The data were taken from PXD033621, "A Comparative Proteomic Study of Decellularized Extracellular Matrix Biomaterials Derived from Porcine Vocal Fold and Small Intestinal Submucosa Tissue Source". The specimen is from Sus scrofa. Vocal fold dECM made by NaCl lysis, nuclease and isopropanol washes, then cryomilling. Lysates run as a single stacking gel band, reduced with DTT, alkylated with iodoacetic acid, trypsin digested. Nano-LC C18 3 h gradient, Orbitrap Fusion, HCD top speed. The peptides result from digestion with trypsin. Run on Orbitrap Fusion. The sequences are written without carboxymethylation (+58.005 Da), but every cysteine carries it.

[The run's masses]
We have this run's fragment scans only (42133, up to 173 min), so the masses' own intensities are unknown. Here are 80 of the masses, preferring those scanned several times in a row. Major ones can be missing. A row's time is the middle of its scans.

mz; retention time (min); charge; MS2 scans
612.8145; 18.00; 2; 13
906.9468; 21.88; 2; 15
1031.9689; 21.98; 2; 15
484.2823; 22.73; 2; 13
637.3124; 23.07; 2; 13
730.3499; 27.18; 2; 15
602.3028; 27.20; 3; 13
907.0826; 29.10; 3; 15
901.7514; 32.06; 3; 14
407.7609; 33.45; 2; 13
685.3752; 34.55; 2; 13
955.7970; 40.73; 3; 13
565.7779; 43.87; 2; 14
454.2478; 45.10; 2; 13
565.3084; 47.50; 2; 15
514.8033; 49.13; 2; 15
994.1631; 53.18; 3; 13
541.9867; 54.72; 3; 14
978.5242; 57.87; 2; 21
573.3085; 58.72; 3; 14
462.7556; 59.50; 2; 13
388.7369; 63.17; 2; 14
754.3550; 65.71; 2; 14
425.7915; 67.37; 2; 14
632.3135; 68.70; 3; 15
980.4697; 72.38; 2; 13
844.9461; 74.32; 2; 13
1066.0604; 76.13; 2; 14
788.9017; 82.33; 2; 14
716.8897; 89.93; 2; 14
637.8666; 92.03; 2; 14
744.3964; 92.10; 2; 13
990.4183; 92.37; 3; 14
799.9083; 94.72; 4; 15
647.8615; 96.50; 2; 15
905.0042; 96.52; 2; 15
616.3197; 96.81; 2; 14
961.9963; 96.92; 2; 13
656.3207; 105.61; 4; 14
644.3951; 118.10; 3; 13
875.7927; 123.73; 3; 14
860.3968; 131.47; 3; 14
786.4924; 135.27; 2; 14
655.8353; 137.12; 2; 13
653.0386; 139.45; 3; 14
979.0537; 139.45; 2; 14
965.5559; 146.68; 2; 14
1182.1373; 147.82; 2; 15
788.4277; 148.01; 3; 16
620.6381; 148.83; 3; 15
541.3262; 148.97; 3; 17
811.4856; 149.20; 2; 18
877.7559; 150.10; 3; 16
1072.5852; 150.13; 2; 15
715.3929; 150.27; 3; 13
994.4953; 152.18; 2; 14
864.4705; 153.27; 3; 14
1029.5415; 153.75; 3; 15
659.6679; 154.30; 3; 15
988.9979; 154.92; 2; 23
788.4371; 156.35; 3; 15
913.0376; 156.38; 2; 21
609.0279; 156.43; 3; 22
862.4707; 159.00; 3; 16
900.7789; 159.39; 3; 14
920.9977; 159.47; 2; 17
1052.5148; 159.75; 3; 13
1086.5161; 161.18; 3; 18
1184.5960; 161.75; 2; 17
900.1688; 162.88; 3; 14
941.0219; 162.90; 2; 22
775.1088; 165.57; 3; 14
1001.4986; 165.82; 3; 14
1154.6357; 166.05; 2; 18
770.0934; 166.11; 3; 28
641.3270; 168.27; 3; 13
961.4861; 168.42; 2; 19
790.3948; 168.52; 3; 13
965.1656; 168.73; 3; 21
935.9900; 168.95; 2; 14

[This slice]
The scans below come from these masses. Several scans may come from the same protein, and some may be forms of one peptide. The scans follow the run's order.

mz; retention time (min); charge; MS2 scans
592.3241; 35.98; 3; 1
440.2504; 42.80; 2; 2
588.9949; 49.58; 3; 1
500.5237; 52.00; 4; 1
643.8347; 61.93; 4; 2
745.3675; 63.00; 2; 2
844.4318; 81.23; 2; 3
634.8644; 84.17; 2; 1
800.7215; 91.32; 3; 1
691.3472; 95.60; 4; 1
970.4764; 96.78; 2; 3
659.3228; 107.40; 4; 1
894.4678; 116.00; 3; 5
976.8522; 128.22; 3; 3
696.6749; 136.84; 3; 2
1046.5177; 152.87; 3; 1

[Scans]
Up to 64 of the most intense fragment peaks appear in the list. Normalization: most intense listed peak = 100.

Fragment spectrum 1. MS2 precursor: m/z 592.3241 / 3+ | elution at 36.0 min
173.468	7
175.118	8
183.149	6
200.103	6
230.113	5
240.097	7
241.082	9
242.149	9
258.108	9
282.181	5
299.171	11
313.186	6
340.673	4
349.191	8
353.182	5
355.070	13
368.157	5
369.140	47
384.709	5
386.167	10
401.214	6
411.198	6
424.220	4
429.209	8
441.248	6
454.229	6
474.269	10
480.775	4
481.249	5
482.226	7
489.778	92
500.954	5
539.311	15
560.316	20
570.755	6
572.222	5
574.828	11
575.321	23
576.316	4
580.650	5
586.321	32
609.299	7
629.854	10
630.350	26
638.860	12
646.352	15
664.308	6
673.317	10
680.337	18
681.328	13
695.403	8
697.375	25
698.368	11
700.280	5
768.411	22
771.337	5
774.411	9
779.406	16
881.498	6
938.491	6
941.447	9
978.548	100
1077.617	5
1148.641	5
Peak identities: 175.12: y1 +R, 560.32: y5, 697.38: y6 +H, 349.19: y6^2, 768.41: y7 +A, 384.71: y7^2, 881.50: y8 +L, 441.25: y8^2, 978.55: y9 +P, 489.78: y9^2, 1077.62: y10 +V, 539.31: y10^2, 574.83: y11^2 +A, 638.86: y12^2 +Q, 695.40: y13^2 +I, 258.11: b2 +QE, 386.17: b3 +Q, 480.78: y9-H2O^2, 629.85: y12-H2O^2, 630.35: y12-NH3^2, 240.10: b2-H2O, 241.08: b2-NH3, 368.16: b3-H2O, 369.14: b3-NH3, 482.23: b4-NH3, 609.30: b5-H2O, 680.34: b6-H2O, 779.41: b7-H2O, 230.11: a2, 586.32: prec-H2O^3, 200.10: internal QA, 242.15: internal QI, 282.18: internal PLA, 299.17: internal QAV, 313.19: internal IQA
Peptide call: QEQIQAVPLAHSQAVR, probability 0.99

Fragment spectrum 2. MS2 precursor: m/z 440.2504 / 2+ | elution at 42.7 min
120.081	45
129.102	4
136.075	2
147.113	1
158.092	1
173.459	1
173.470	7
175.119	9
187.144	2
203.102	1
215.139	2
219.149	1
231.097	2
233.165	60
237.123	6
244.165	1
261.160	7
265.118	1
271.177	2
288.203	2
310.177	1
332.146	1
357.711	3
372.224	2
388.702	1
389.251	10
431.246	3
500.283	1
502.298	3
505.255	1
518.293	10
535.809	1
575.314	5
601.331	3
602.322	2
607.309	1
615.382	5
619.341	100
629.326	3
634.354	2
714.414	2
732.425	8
Peak identities: 175.12: y1 +R, 288.20: y2 +L, 389.25: y3 +T, 518.29: y4 +E, 619.34: y5 +T, 310.18: y5^2, 732.43: y6 +I, 261.16: b2 +FI, 158.09: y1-NH3, 271.18: y2-NH3, 372.22: y3-NH3, 500.28: y4-H2O, 601.33: y5-H2O, 714.41: y6-H2O, 357.71: y6-H2O^2, 233.17: a2, 431.25: prec-H2O^2, 187.14: internal IT-CO, 203.10: internal TE-CO, 215.14: internal IT, 231.10: internal TE, 332.15: internal TET, 120.08: imm(F)
Peptide call: FITETLR, probability 0.99

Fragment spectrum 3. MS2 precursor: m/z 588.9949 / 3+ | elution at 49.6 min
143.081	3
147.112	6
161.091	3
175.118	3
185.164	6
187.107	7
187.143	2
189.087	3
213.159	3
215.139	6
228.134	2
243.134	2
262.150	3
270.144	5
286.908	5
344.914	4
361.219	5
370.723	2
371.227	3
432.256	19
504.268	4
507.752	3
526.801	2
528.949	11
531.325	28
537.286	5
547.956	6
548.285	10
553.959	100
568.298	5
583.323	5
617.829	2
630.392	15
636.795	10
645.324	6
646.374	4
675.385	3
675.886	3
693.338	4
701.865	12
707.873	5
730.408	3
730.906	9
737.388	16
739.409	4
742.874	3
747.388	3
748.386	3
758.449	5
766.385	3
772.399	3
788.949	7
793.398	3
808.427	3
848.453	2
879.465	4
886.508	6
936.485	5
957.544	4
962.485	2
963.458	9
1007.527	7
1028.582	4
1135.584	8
Peak identities: 175.12: y1 +R, 262.15: y2 +S, 361.22: y3 +V, 432.26: y4 +A, 531.33: y5 +V, 630.39: y6 +V, 758.45: y7 +Q, 886.51: y9 +GA, 957.54: y10 +A, 1028.58: y11 +A, 583.32: y12^2 +H, 675.39: y14^2 +AL, 739.41: y15^2 +Q, 788.95: y16^2 +V, 189.09: b2 +ST, 737.39: b7, 808.43: b8 +A, 879.47: b9 +A, 936.49: b10 +G, 1007.53: b11 +A, 504.27: b11^2, 1135.58: b12 +Q, 568.30: b12^2, 617.83: b13^2 +V, 370.72: y7-H2O^2, 730.41: y15-H2O^2, 730.91: y15-NH3^2, 270.14: b3-H2O, 161.09: a2, 143.08: internal AA, 187.11: internal VS, 228.13: internal VQ, 675.89: y14^2 13C
Peptide call: STVQALHAAGAQVVAVSR, probability 0.99

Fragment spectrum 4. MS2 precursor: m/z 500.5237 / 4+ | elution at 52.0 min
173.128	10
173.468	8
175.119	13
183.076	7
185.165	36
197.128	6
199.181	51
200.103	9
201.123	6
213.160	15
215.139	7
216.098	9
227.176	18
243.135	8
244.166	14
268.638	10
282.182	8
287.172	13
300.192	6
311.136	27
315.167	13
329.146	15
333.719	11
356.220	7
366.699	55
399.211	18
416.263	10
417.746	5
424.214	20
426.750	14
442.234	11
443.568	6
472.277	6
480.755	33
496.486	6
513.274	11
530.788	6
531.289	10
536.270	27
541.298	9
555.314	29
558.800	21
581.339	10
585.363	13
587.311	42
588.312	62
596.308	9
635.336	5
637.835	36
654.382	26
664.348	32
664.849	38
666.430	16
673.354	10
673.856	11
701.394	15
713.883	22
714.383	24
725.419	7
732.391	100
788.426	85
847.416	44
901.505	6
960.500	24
Peak identities: 175.12: y1 +R, 399.21: y3 +SH, 536.27: y4 +H, 268.64: y4^2, 635.34: y5 +V, 732.39: y6 +P, 366.70: y6^2, 847.42: y7 +D, 424.21: y7^2, 960.50: y8 +I, 480.76: y8^2, 558.80: y10^2 +GV, 587.31: y11^2 +G, 637.84: y12^2 +T, 673.35: y13^2 +A, 227.18: b2 +LL, 356.22: b3 +E, 555.31: b5 +AQ, 654.38: b6 +V, 725.42: b7 +A, 714.38: y6-H2O, 664.35: y13-H2O^2, 713.88: y14-H2O^2, 199.18: a2, 197.13: internal PV, 200.10: internal AQ, 215.14: internal LE-CO, 216.10: internal TGG, 243.14: internal LE, 311.14: internal EAQ-H2O, 315.17: internal TGGV, 329.15: internal EAQ, 442.23: internal LEAQ, 664.85: y13-H2O^2 13C, 673.86: y13^2 13C
Peptide call: LLEAQVATGGVIDPVHSHR, probability 0.99
Probably co-isolated: VLSIGDGIAR/2 at m/z 500.79, with 213.16: b2, 300.19: b3, 416.26: y4, 531.29: y5, 588.31: y6, 701.39: y7, 788.43: y8

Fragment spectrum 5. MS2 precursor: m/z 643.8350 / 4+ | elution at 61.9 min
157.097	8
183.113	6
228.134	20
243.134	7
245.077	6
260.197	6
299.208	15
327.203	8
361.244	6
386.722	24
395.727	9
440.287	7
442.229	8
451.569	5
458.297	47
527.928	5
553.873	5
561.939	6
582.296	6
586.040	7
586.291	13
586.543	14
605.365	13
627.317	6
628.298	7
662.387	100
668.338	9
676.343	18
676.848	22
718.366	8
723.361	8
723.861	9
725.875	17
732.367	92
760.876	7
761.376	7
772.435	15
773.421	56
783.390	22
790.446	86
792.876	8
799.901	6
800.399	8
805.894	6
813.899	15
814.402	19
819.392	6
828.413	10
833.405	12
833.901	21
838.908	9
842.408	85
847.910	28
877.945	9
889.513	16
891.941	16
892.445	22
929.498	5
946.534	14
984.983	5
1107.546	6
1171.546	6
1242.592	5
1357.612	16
Peak identities: 260.20: y2 +IK, 361.24: y3 +T, 458.30: y4 +P, 605.37: y5 +F, 662.39: y6 +G, 790.45: y7 +Q, 395.73: y7^2, 889.51: y8 +V, 946.53: y9 +G, 157.10: b2 +VG, 228.13: b3 +A, 327.20: b4 +V, 442.23: b5 +D, 628.30: b7 +AD, 668.34: b14^2, 732.37: b15^2 +Q, 813.90: b16^2 +Y, 842.41: b17^2 +G, 561.94: b17^3, 891.94: b18^2 +V, 440.29: y4-H2O, 772.44: y7-H2O, 773.42: y7-NH3, 386.72: y7-H2O^2, 723.36: b15-H2O^2, 833.41: b17-H2O^2, 833.90: b17-NH3^2, 299.21: a4, 723.86: b15-H2O^2 13C, 814.40: b16^2 13C, 892.45: b18^2 13C
Peptide call: VGAVDADKHQSLGGQYGVQGFPTIK, probability 0.99

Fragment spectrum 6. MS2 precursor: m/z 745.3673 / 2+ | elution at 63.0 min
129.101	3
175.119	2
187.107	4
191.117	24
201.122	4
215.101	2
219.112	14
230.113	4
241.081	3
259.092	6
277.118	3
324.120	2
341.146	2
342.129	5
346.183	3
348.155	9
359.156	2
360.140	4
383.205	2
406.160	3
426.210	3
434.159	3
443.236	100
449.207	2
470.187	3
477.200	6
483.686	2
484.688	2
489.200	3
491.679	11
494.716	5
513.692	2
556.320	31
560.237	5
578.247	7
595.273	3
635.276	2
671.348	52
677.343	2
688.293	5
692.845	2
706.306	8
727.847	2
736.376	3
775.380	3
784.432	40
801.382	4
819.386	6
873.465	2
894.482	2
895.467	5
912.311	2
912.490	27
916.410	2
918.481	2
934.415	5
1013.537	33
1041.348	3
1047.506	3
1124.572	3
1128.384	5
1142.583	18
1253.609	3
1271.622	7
Peak identities: 175.12: y1 +R, 346.18: y4 +GGG, 443.24: y5 +P, 556.32: y6 +I, 671.35: y7 +D, 784.43: y8 +I, 912.49: y9 +Q, 1013.54: y10 +T, 1142.58: y11 +E, 1271.62: y12 +E, 219.11: b2 +AF, 348.16: b3 +E, 477.20: b4 +E, 578.25: b5 +T, 706.31: b6 +Q, 819.39: b7 +I, 934.42: b8 +D, 1047.51: b9 +I, 426.21: y5-NH3, 894.48: y9-H2O, 895.47: y9-NH3, 1124.57: y11-H2O, 1253.61: y12-H2O, 560.24: b5-H2O, 688.29: b6-H2O, 801.38: b7-H2O, 916.41: b8-H2O, 191.12: a2, 230.11: internal TQ, 241.08: internal EE-H2O, 259.09: internal EE, 277.12: internal FE, 341.15: internal ETQ-H2O, 342.13: internal EET-H2O, 359.16: internal ETQ, 360.14: internal EET, 406.16: internal FEE
Peptide call: AFEETQIDIPGGGR, probability 0.99

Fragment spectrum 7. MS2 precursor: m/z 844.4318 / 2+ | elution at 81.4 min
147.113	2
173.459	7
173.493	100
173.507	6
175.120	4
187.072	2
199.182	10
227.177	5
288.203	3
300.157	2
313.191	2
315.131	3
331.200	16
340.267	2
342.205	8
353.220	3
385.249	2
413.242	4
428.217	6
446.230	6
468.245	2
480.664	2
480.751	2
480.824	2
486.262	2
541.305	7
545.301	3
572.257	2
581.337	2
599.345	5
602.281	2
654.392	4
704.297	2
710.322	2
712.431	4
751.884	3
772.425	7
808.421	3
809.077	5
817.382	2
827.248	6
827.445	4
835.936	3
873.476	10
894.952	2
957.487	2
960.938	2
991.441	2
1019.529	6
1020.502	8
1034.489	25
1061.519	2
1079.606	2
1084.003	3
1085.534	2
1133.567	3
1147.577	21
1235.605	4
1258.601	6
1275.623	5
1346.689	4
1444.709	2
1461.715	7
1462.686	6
Peak identities: 147.11: y1 +K, 331.20: y3 +PS, 446.23: y4 +D, 545.30: y5 +V, 772.43: y8 +GGI, 873.48: y9 +T, 1034.49: y10 +C, 1147.58: y11 +L, 1275.62: y12 +Q, 1346.69: y13 +A, 1461.72: y14 +D, 227.18: b2 +LL, 342.21: b3 +D, 413.24: b4 +A, 541.31: b5 +Q, 654.39: b6 +L, 313.19: y3-H2O, 428.22: y4-H2O, 1258.60: y12-NH3, 199.18: a2, 385.25: a4, 835.94: prec-NH3^2, 300.16: internal LDA, 315.13: internal DAQ
Peptide call: LLDAQLCTGGIVDPSK, probability 0.99

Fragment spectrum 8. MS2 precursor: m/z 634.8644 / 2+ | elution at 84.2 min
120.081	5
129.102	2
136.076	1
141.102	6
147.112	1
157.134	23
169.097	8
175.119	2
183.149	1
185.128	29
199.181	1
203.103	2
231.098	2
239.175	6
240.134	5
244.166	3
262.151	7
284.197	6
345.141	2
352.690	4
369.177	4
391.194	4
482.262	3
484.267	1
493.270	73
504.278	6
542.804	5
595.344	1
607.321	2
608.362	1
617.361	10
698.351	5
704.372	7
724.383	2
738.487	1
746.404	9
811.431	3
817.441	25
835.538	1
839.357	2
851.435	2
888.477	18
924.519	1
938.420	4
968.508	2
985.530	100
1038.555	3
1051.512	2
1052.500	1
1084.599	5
Peak identities: 175.12: y1 +R, 262.15: y2 +S, 391.19: y3 +E, 504.28: y4 +L, 617.36: y5 +L, 746.40: y6 +E, 817.44: y7 +A, 888.48: y8 +A, 985.53: y9 +P, 493.27: y9^2, 1084.60: y10 +V, 542.80: y10^2, 185.13: b2 +AL, 284.20: b3 +V, 968.51: y9-NH3, 484.27: y9-H2O^2, 157.13: a2, 141.10: internal PA-CO, 169.10: internal PA, 240.13: internal PAA, 369.18: internal PAAE, 482.26: internal PAAEL, 595.34: internal PAAELL
Peptide call: ALVPAAELLESR, probability 0.99

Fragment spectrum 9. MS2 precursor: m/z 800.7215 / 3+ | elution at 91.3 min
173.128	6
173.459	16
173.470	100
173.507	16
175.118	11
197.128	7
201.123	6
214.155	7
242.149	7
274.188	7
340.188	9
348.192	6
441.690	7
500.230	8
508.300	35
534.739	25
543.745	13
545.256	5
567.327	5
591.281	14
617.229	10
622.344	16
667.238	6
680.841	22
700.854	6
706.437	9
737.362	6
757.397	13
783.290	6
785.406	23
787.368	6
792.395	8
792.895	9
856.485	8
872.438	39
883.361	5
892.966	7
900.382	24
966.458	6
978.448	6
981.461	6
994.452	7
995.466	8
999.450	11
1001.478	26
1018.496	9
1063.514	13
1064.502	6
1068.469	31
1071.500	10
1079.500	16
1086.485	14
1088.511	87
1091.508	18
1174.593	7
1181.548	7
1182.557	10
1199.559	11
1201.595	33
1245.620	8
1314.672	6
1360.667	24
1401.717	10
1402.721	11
Peak identities: 175.12: y1 +R, 274.19: y2 +V, 508.30: y4 +PH, 622.34: y5 +N, 785.41: y6 +Y, 872.44: y7 +S, 1001.48: y8 +E, 1088.51: y9 +S, 1201.60: y10 +L, 1314.67: y11 +L, 1401.72: y12 +S, 617.23: b5, 900.38: b8 +PSV, 999.45: b9 +V, 1086.49: b10 +S, 1199.56: b11 +L, 1071.50: y9-NH3, 783.29: b7-H2O, 883.36: b8-NH3, 1068.47: b10-H2O, 1181.55: b11-H2O, 1182.56: b11-NH3, 173.13: internal SL-CO, 201.12: internal SL, 1402.72: y12 13C
Peptide call: TPEQCPSVVSLLSESYNPHVR, probability 0.98

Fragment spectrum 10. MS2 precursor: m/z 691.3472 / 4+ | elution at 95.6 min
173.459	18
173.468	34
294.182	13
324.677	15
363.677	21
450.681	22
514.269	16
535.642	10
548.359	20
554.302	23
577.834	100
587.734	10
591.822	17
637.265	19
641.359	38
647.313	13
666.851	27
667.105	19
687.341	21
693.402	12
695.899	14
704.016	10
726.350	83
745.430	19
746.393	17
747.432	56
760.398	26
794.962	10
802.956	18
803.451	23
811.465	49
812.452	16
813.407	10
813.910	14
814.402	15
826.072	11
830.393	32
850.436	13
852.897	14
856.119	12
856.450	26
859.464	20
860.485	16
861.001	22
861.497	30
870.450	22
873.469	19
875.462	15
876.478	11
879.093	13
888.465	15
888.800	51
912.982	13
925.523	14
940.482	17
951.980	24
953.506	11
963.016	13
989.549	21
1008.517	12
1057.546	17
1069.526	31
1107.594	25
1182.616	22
Peak identities: 647.31: y7, 760.40: y8 +L, 1107.59: y11 +PHI, 554.30: y11^2, 695.90: y14^2 +AVL, 745.43: y15^2 +V, 794.96: y16^2 +V, 450.68: b7^2, 587.73: b9^2 +LC, 637.27: b10^2 +V, 856.45: y9-NH3
Peptide call: KSCEEHQLCVVAVLPHILDTGAAGR, probability 0.90

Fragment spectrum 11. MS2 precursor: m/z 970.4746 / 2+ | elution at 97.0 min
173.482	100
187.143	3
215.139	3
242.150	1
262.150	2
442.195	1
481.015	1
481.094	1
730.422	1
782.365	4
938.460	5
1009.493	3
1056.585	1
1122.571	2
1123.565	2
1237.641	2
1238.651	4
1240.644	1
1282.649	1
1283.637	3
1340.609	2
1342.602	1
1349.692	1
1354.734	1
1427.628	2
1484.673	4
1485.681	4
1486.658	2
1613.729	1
Peak identities: 262.15: y2 +SR, 782.37: y6, 938.46: y8 +GV, 1009.49: y9 +A, 1122.57: y10 +L, 1340.61: y12 +GC, 1427.63: y13 +S, 1484.67: y14 +G, 215.14: b2 +TL, 187.14: a2, 1485.68: y14 13C
Peptide call: TLLQGSGCLAGVYLEDSR, probability 0.99

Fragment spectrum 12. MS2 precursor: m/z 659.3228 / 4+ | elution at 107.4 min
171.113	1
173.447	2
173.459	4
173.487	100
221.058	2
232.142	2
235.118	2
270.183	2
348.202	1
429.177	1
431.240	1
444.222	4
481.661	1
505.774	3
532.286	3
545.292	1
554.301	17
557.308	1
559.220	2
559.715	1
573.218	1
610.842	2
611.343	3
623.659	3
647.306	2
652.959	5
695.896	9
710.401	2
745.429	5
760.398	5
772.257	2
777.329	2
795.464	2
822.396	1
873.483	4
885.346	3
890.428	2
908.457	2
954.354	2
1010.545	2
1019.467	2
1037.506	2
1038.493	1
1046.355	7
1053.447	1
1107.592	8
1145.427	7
Relative to scan 10, this peptide measures about 128.10 Da lighter. Shared peaks include that scan's y7, y8, y11, y11^2, y14^2 and y15^2. Moved by the same mass, divided by the ion's charge: scan 10's b10^2 to 573.22 (b9^2 here).
Peak identities: 232.14: y2 +GR, 431.24: y5 +GAA, 532.29: y6 +T, 647.31: y7 +D, 760.40: y8 +L, 873.48: y9 +I, 1010.55: y10 +H, 505.77: y10^2, 1107.59: y11 +P, 554.30: y11^2, 610.84: y12^2 +L, 695.90: y14^2 +AV, 745.43: y15^2 +V, 772.26: b6, 885.35: b7 +L, 1046.36: b8 +C, 1145.43: b9 +V, 573.22: b9^2, 545.29: y11-H2O^2, 221.06: a2, 270.18: internal VVA, 348.20: internal LPH, 611.34: y12^2 13C
Peptide call: SCEEHQLCVVAVLPHILDTGAAGR, probability 0.99

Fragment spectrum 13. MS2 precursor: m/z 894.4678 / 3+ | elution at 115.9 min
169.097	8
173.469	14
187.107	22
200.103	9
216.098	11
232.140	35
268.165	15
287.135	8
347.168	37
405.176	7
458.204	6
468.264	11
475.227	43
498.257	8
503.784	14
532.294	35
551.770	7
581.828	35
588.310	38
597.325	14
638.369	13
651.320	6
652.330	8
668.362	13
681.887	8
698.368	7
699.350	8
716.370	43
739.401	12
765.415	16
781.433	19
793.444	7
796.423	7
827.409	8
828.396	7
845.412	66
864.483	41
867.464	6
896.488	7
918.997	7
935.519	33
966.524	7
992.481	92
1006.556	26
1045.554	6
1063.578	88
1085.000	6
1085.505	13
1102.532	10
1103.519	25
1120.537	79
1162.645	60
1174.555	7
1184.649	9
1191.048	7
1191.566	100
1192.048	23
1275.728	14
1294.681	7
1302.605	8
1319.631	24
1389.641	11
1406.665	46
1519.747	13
Peak identities: 232.14: y2 +GR, 347.17: y3 +D, 475.23: y4 +Q, 588.31: y5 +L, 716.37: y6 +Q, 845.41: y7 +E, 992.48: y8 +F, 1120.54: y9 +Q, 1191.57: y10 +A, 1319.63: y11 +Q, 1406.67: y12 +S, 1519.75: y13 +L, 169.10: b2 +AP, 268.17: b3 +V, 652.33: b7, 765.42: b8 +L, 864.48: b9 +V, 935.52: b10 +A, 1006.56: b11 +A, 1063.58: b12 +G, 1162.65: b13 +V, 1275.73: b14 +L, 458.20: y4-NH3, 1102.53: y9-H2O, 1103.52: y9-NH3, 551.77: y9-H2O^2, 1174.56: y10-NH3, 1302.61: y11-NH3, 651.32: y11-H2O^2, 1389.64: y12-NH3, 200.10: internal QA, 216.10: internal SQ, 287.14: internal SQA, 405.18: internal QFE, 498.26: internal PASEL, 597.33: internal PASELV
Peptide call: APVPASELVAAGVLSQAQFEQLQDGR, probability 0.95

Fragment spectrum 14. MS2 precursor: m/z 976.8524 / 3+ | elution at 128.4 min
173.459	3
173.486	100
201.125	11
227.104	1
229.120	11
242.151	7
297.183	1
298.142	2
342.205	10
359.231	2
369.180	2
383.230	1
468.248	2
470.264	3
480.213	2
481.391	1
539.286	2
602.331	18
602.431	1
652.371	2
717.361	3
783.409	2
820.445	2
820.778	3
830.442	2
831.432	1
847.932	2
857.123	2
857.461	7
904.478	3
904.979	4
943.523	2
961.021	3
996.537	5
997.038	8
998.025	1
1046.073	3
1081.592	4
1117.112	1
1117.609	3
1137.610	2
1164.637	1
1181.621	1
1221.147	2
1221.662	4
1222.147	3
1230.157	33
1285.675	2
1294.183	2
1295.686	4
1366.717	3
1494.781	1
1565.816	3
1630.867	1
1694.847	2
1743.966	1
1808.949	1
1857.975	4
Peak identities: 602.33: y6, 717.36: y7 +D, 830.44: y8 +I, 943.52: y9 +I, 1137.61: y11 +GH, 1295.69: y13 +GT, 1366.72: y14 +A, 1494.78: y15 +Q, 1565.82: y16 +A, 783.41: y16^2, 1694.85: y17 +E, 847.93: y17^2, 904.48: y18^2 +L, 961.02: y19^2 +L, 996.54: y20^2 +A, 1046.07: y21^2 +V, 1081.59: y22^2 +A, 1117.11: y23^2 +A, 1181.62: y24^2 +E, 1230.16: y25^2 +P, 1294.18: y26^2 +Q, 229.12: b2 +DL, 342.21: b3 +L, 470.26: b4 +Q, 1221.15: y25-H2O^2, 1285.68: y26-NH3^2, 201.13: a2, 227.10: internal PE, 242.15: internal LQ, 298.14: internal PEA, 369.18: internal PEAA, 468.25: internal LQPE, 539.29: internal PEAAVA, 904.98: y18^2 13C, 997.04: y20^2 13C, 1117.61: y23^2 13C
Peptide call: DLLQPEAAVALLEAQAGTGHIIDPATSAR, probability 0.99

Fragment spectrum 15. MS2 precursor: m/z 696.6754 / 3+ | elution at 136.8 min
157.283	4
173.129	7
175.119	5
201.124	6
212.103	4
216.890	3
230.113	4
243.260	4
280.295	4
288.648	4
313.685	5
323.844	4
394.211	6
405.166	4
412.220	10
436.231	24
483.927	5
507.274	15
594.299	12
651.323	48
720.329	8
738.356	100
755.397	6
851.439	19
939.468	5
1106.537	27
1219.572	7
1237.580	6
Peak identities: 175.12: y1 +R, 436.23: y4 +GGF, 507.27: y5 +A, 594.30: y6 +S, 651.32: y7 +G, 738.36: y8 +S, 851.44: y9 +L, 230.11: b3 +AGT, 1106.54: b11, 1237.58: b12 +M, 288.65: y6-H2O^2, 212.10: b3-H2O, 412.22: b5-H2O, 755.40: b8-H2O, 1219.57: b12-H2O, 173.13: internal LS-CO, 201.12: internal LS
Peptide call: AGTLSITEFADMLSGSAGGFR, probability 0.90

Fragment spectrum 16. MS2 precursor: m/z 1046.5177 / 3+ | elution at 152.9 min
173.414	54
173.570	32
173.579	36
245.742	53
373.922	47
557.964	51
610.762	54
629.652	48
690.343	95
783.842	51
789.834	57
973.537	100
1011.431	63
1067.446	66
Peak identities: 690.34: y7, 973.54: y10 +GIL, 1067.45: b9
Peptide call: VFEMTESQDPTMIGVAVDTIGILGSNVEGK, probability 0.60

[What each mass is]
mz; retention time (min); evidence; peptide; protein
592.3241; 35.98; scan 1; QEQIQAVPLAHSQAVR; Plectin (A0A480IPA8)
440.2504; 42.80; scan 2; FITETLR; Plectin (A0A480IPA8)
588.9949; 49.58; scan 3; STVQALHAAGAQVVAVSR; L-xylulose reductase (A0A8D1S7P3)
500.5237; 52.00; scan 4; LLEAQVATGGVIDPVHSHR; Plectin (A0A480IPA8)
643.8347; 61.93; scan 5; VGAVDADKHQSLGGQYGVQGFPTIK; Protein disulfide-isomerase A6 (A0A8D0U8C8)
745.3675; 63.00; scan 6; AFEETQIDIPGGGR; Plectin (A0A480IPA8)
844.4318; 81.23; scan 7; LLDAQLCTGGIVDPSK; Plectin (A0A480IPA8)
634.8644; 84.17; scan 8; ALVPAAELLESR; Plectin (A0A480IPA8)
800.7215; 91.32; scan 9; TPEQCPSVVSLLSESYNPHVR; PSMD1
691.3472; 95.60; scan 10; KSCEEHQLCVVAVLPHILDTGAAGR; Protein disulfide-isomerase A6 (A0A8D0U8C8)
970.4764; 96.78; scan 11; TLLQGSGCLAGVYLEDSR; Plectin (A0A480IPA8)
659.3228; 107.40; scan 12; SCEEHQLCVVAVLPHILDTGAAGR; Protein disulfide-isomerase A6 (A0A8D0U8C8)
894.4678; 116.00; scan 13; APVPASELVAAGVLSQAQFEQLQDGR; Plectin (A0A480IPA8)
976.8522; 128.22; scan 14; DLLQPEAAVALLEAQAGTGHIIDPATSAR; Plectin (A0A480IPA8)
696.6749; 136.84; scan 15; AGTLSITEFADMLSGSAGGFR; Plectin (A0A480IPA8)
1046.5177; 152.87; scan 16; VFEMTESQDPTMIGVAVDTIGILGSNVEGK (uncertain); PSMD5, if the peptide is right

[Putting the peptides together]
- Scans 1, 2, 4, 6, 7, 8, 11, 13, 14 and 15: 10 peptides of Plectin (A0A480IPA8). These scans cover residues 1214-1229, 1320-1326, 2963-2974, 3031-3059, 3117-3132, 3294-3319, 3333-3350, 3448-3466, 3550-3563 and 4208-4228 of its 4531 residues.
- Scans 5, 10 and 12: 3 peptides of Protein disulfide-isomerase A6 (A0A8D0U8C8). These scans cover residues 177-201 and 388-412 of its 539 residues.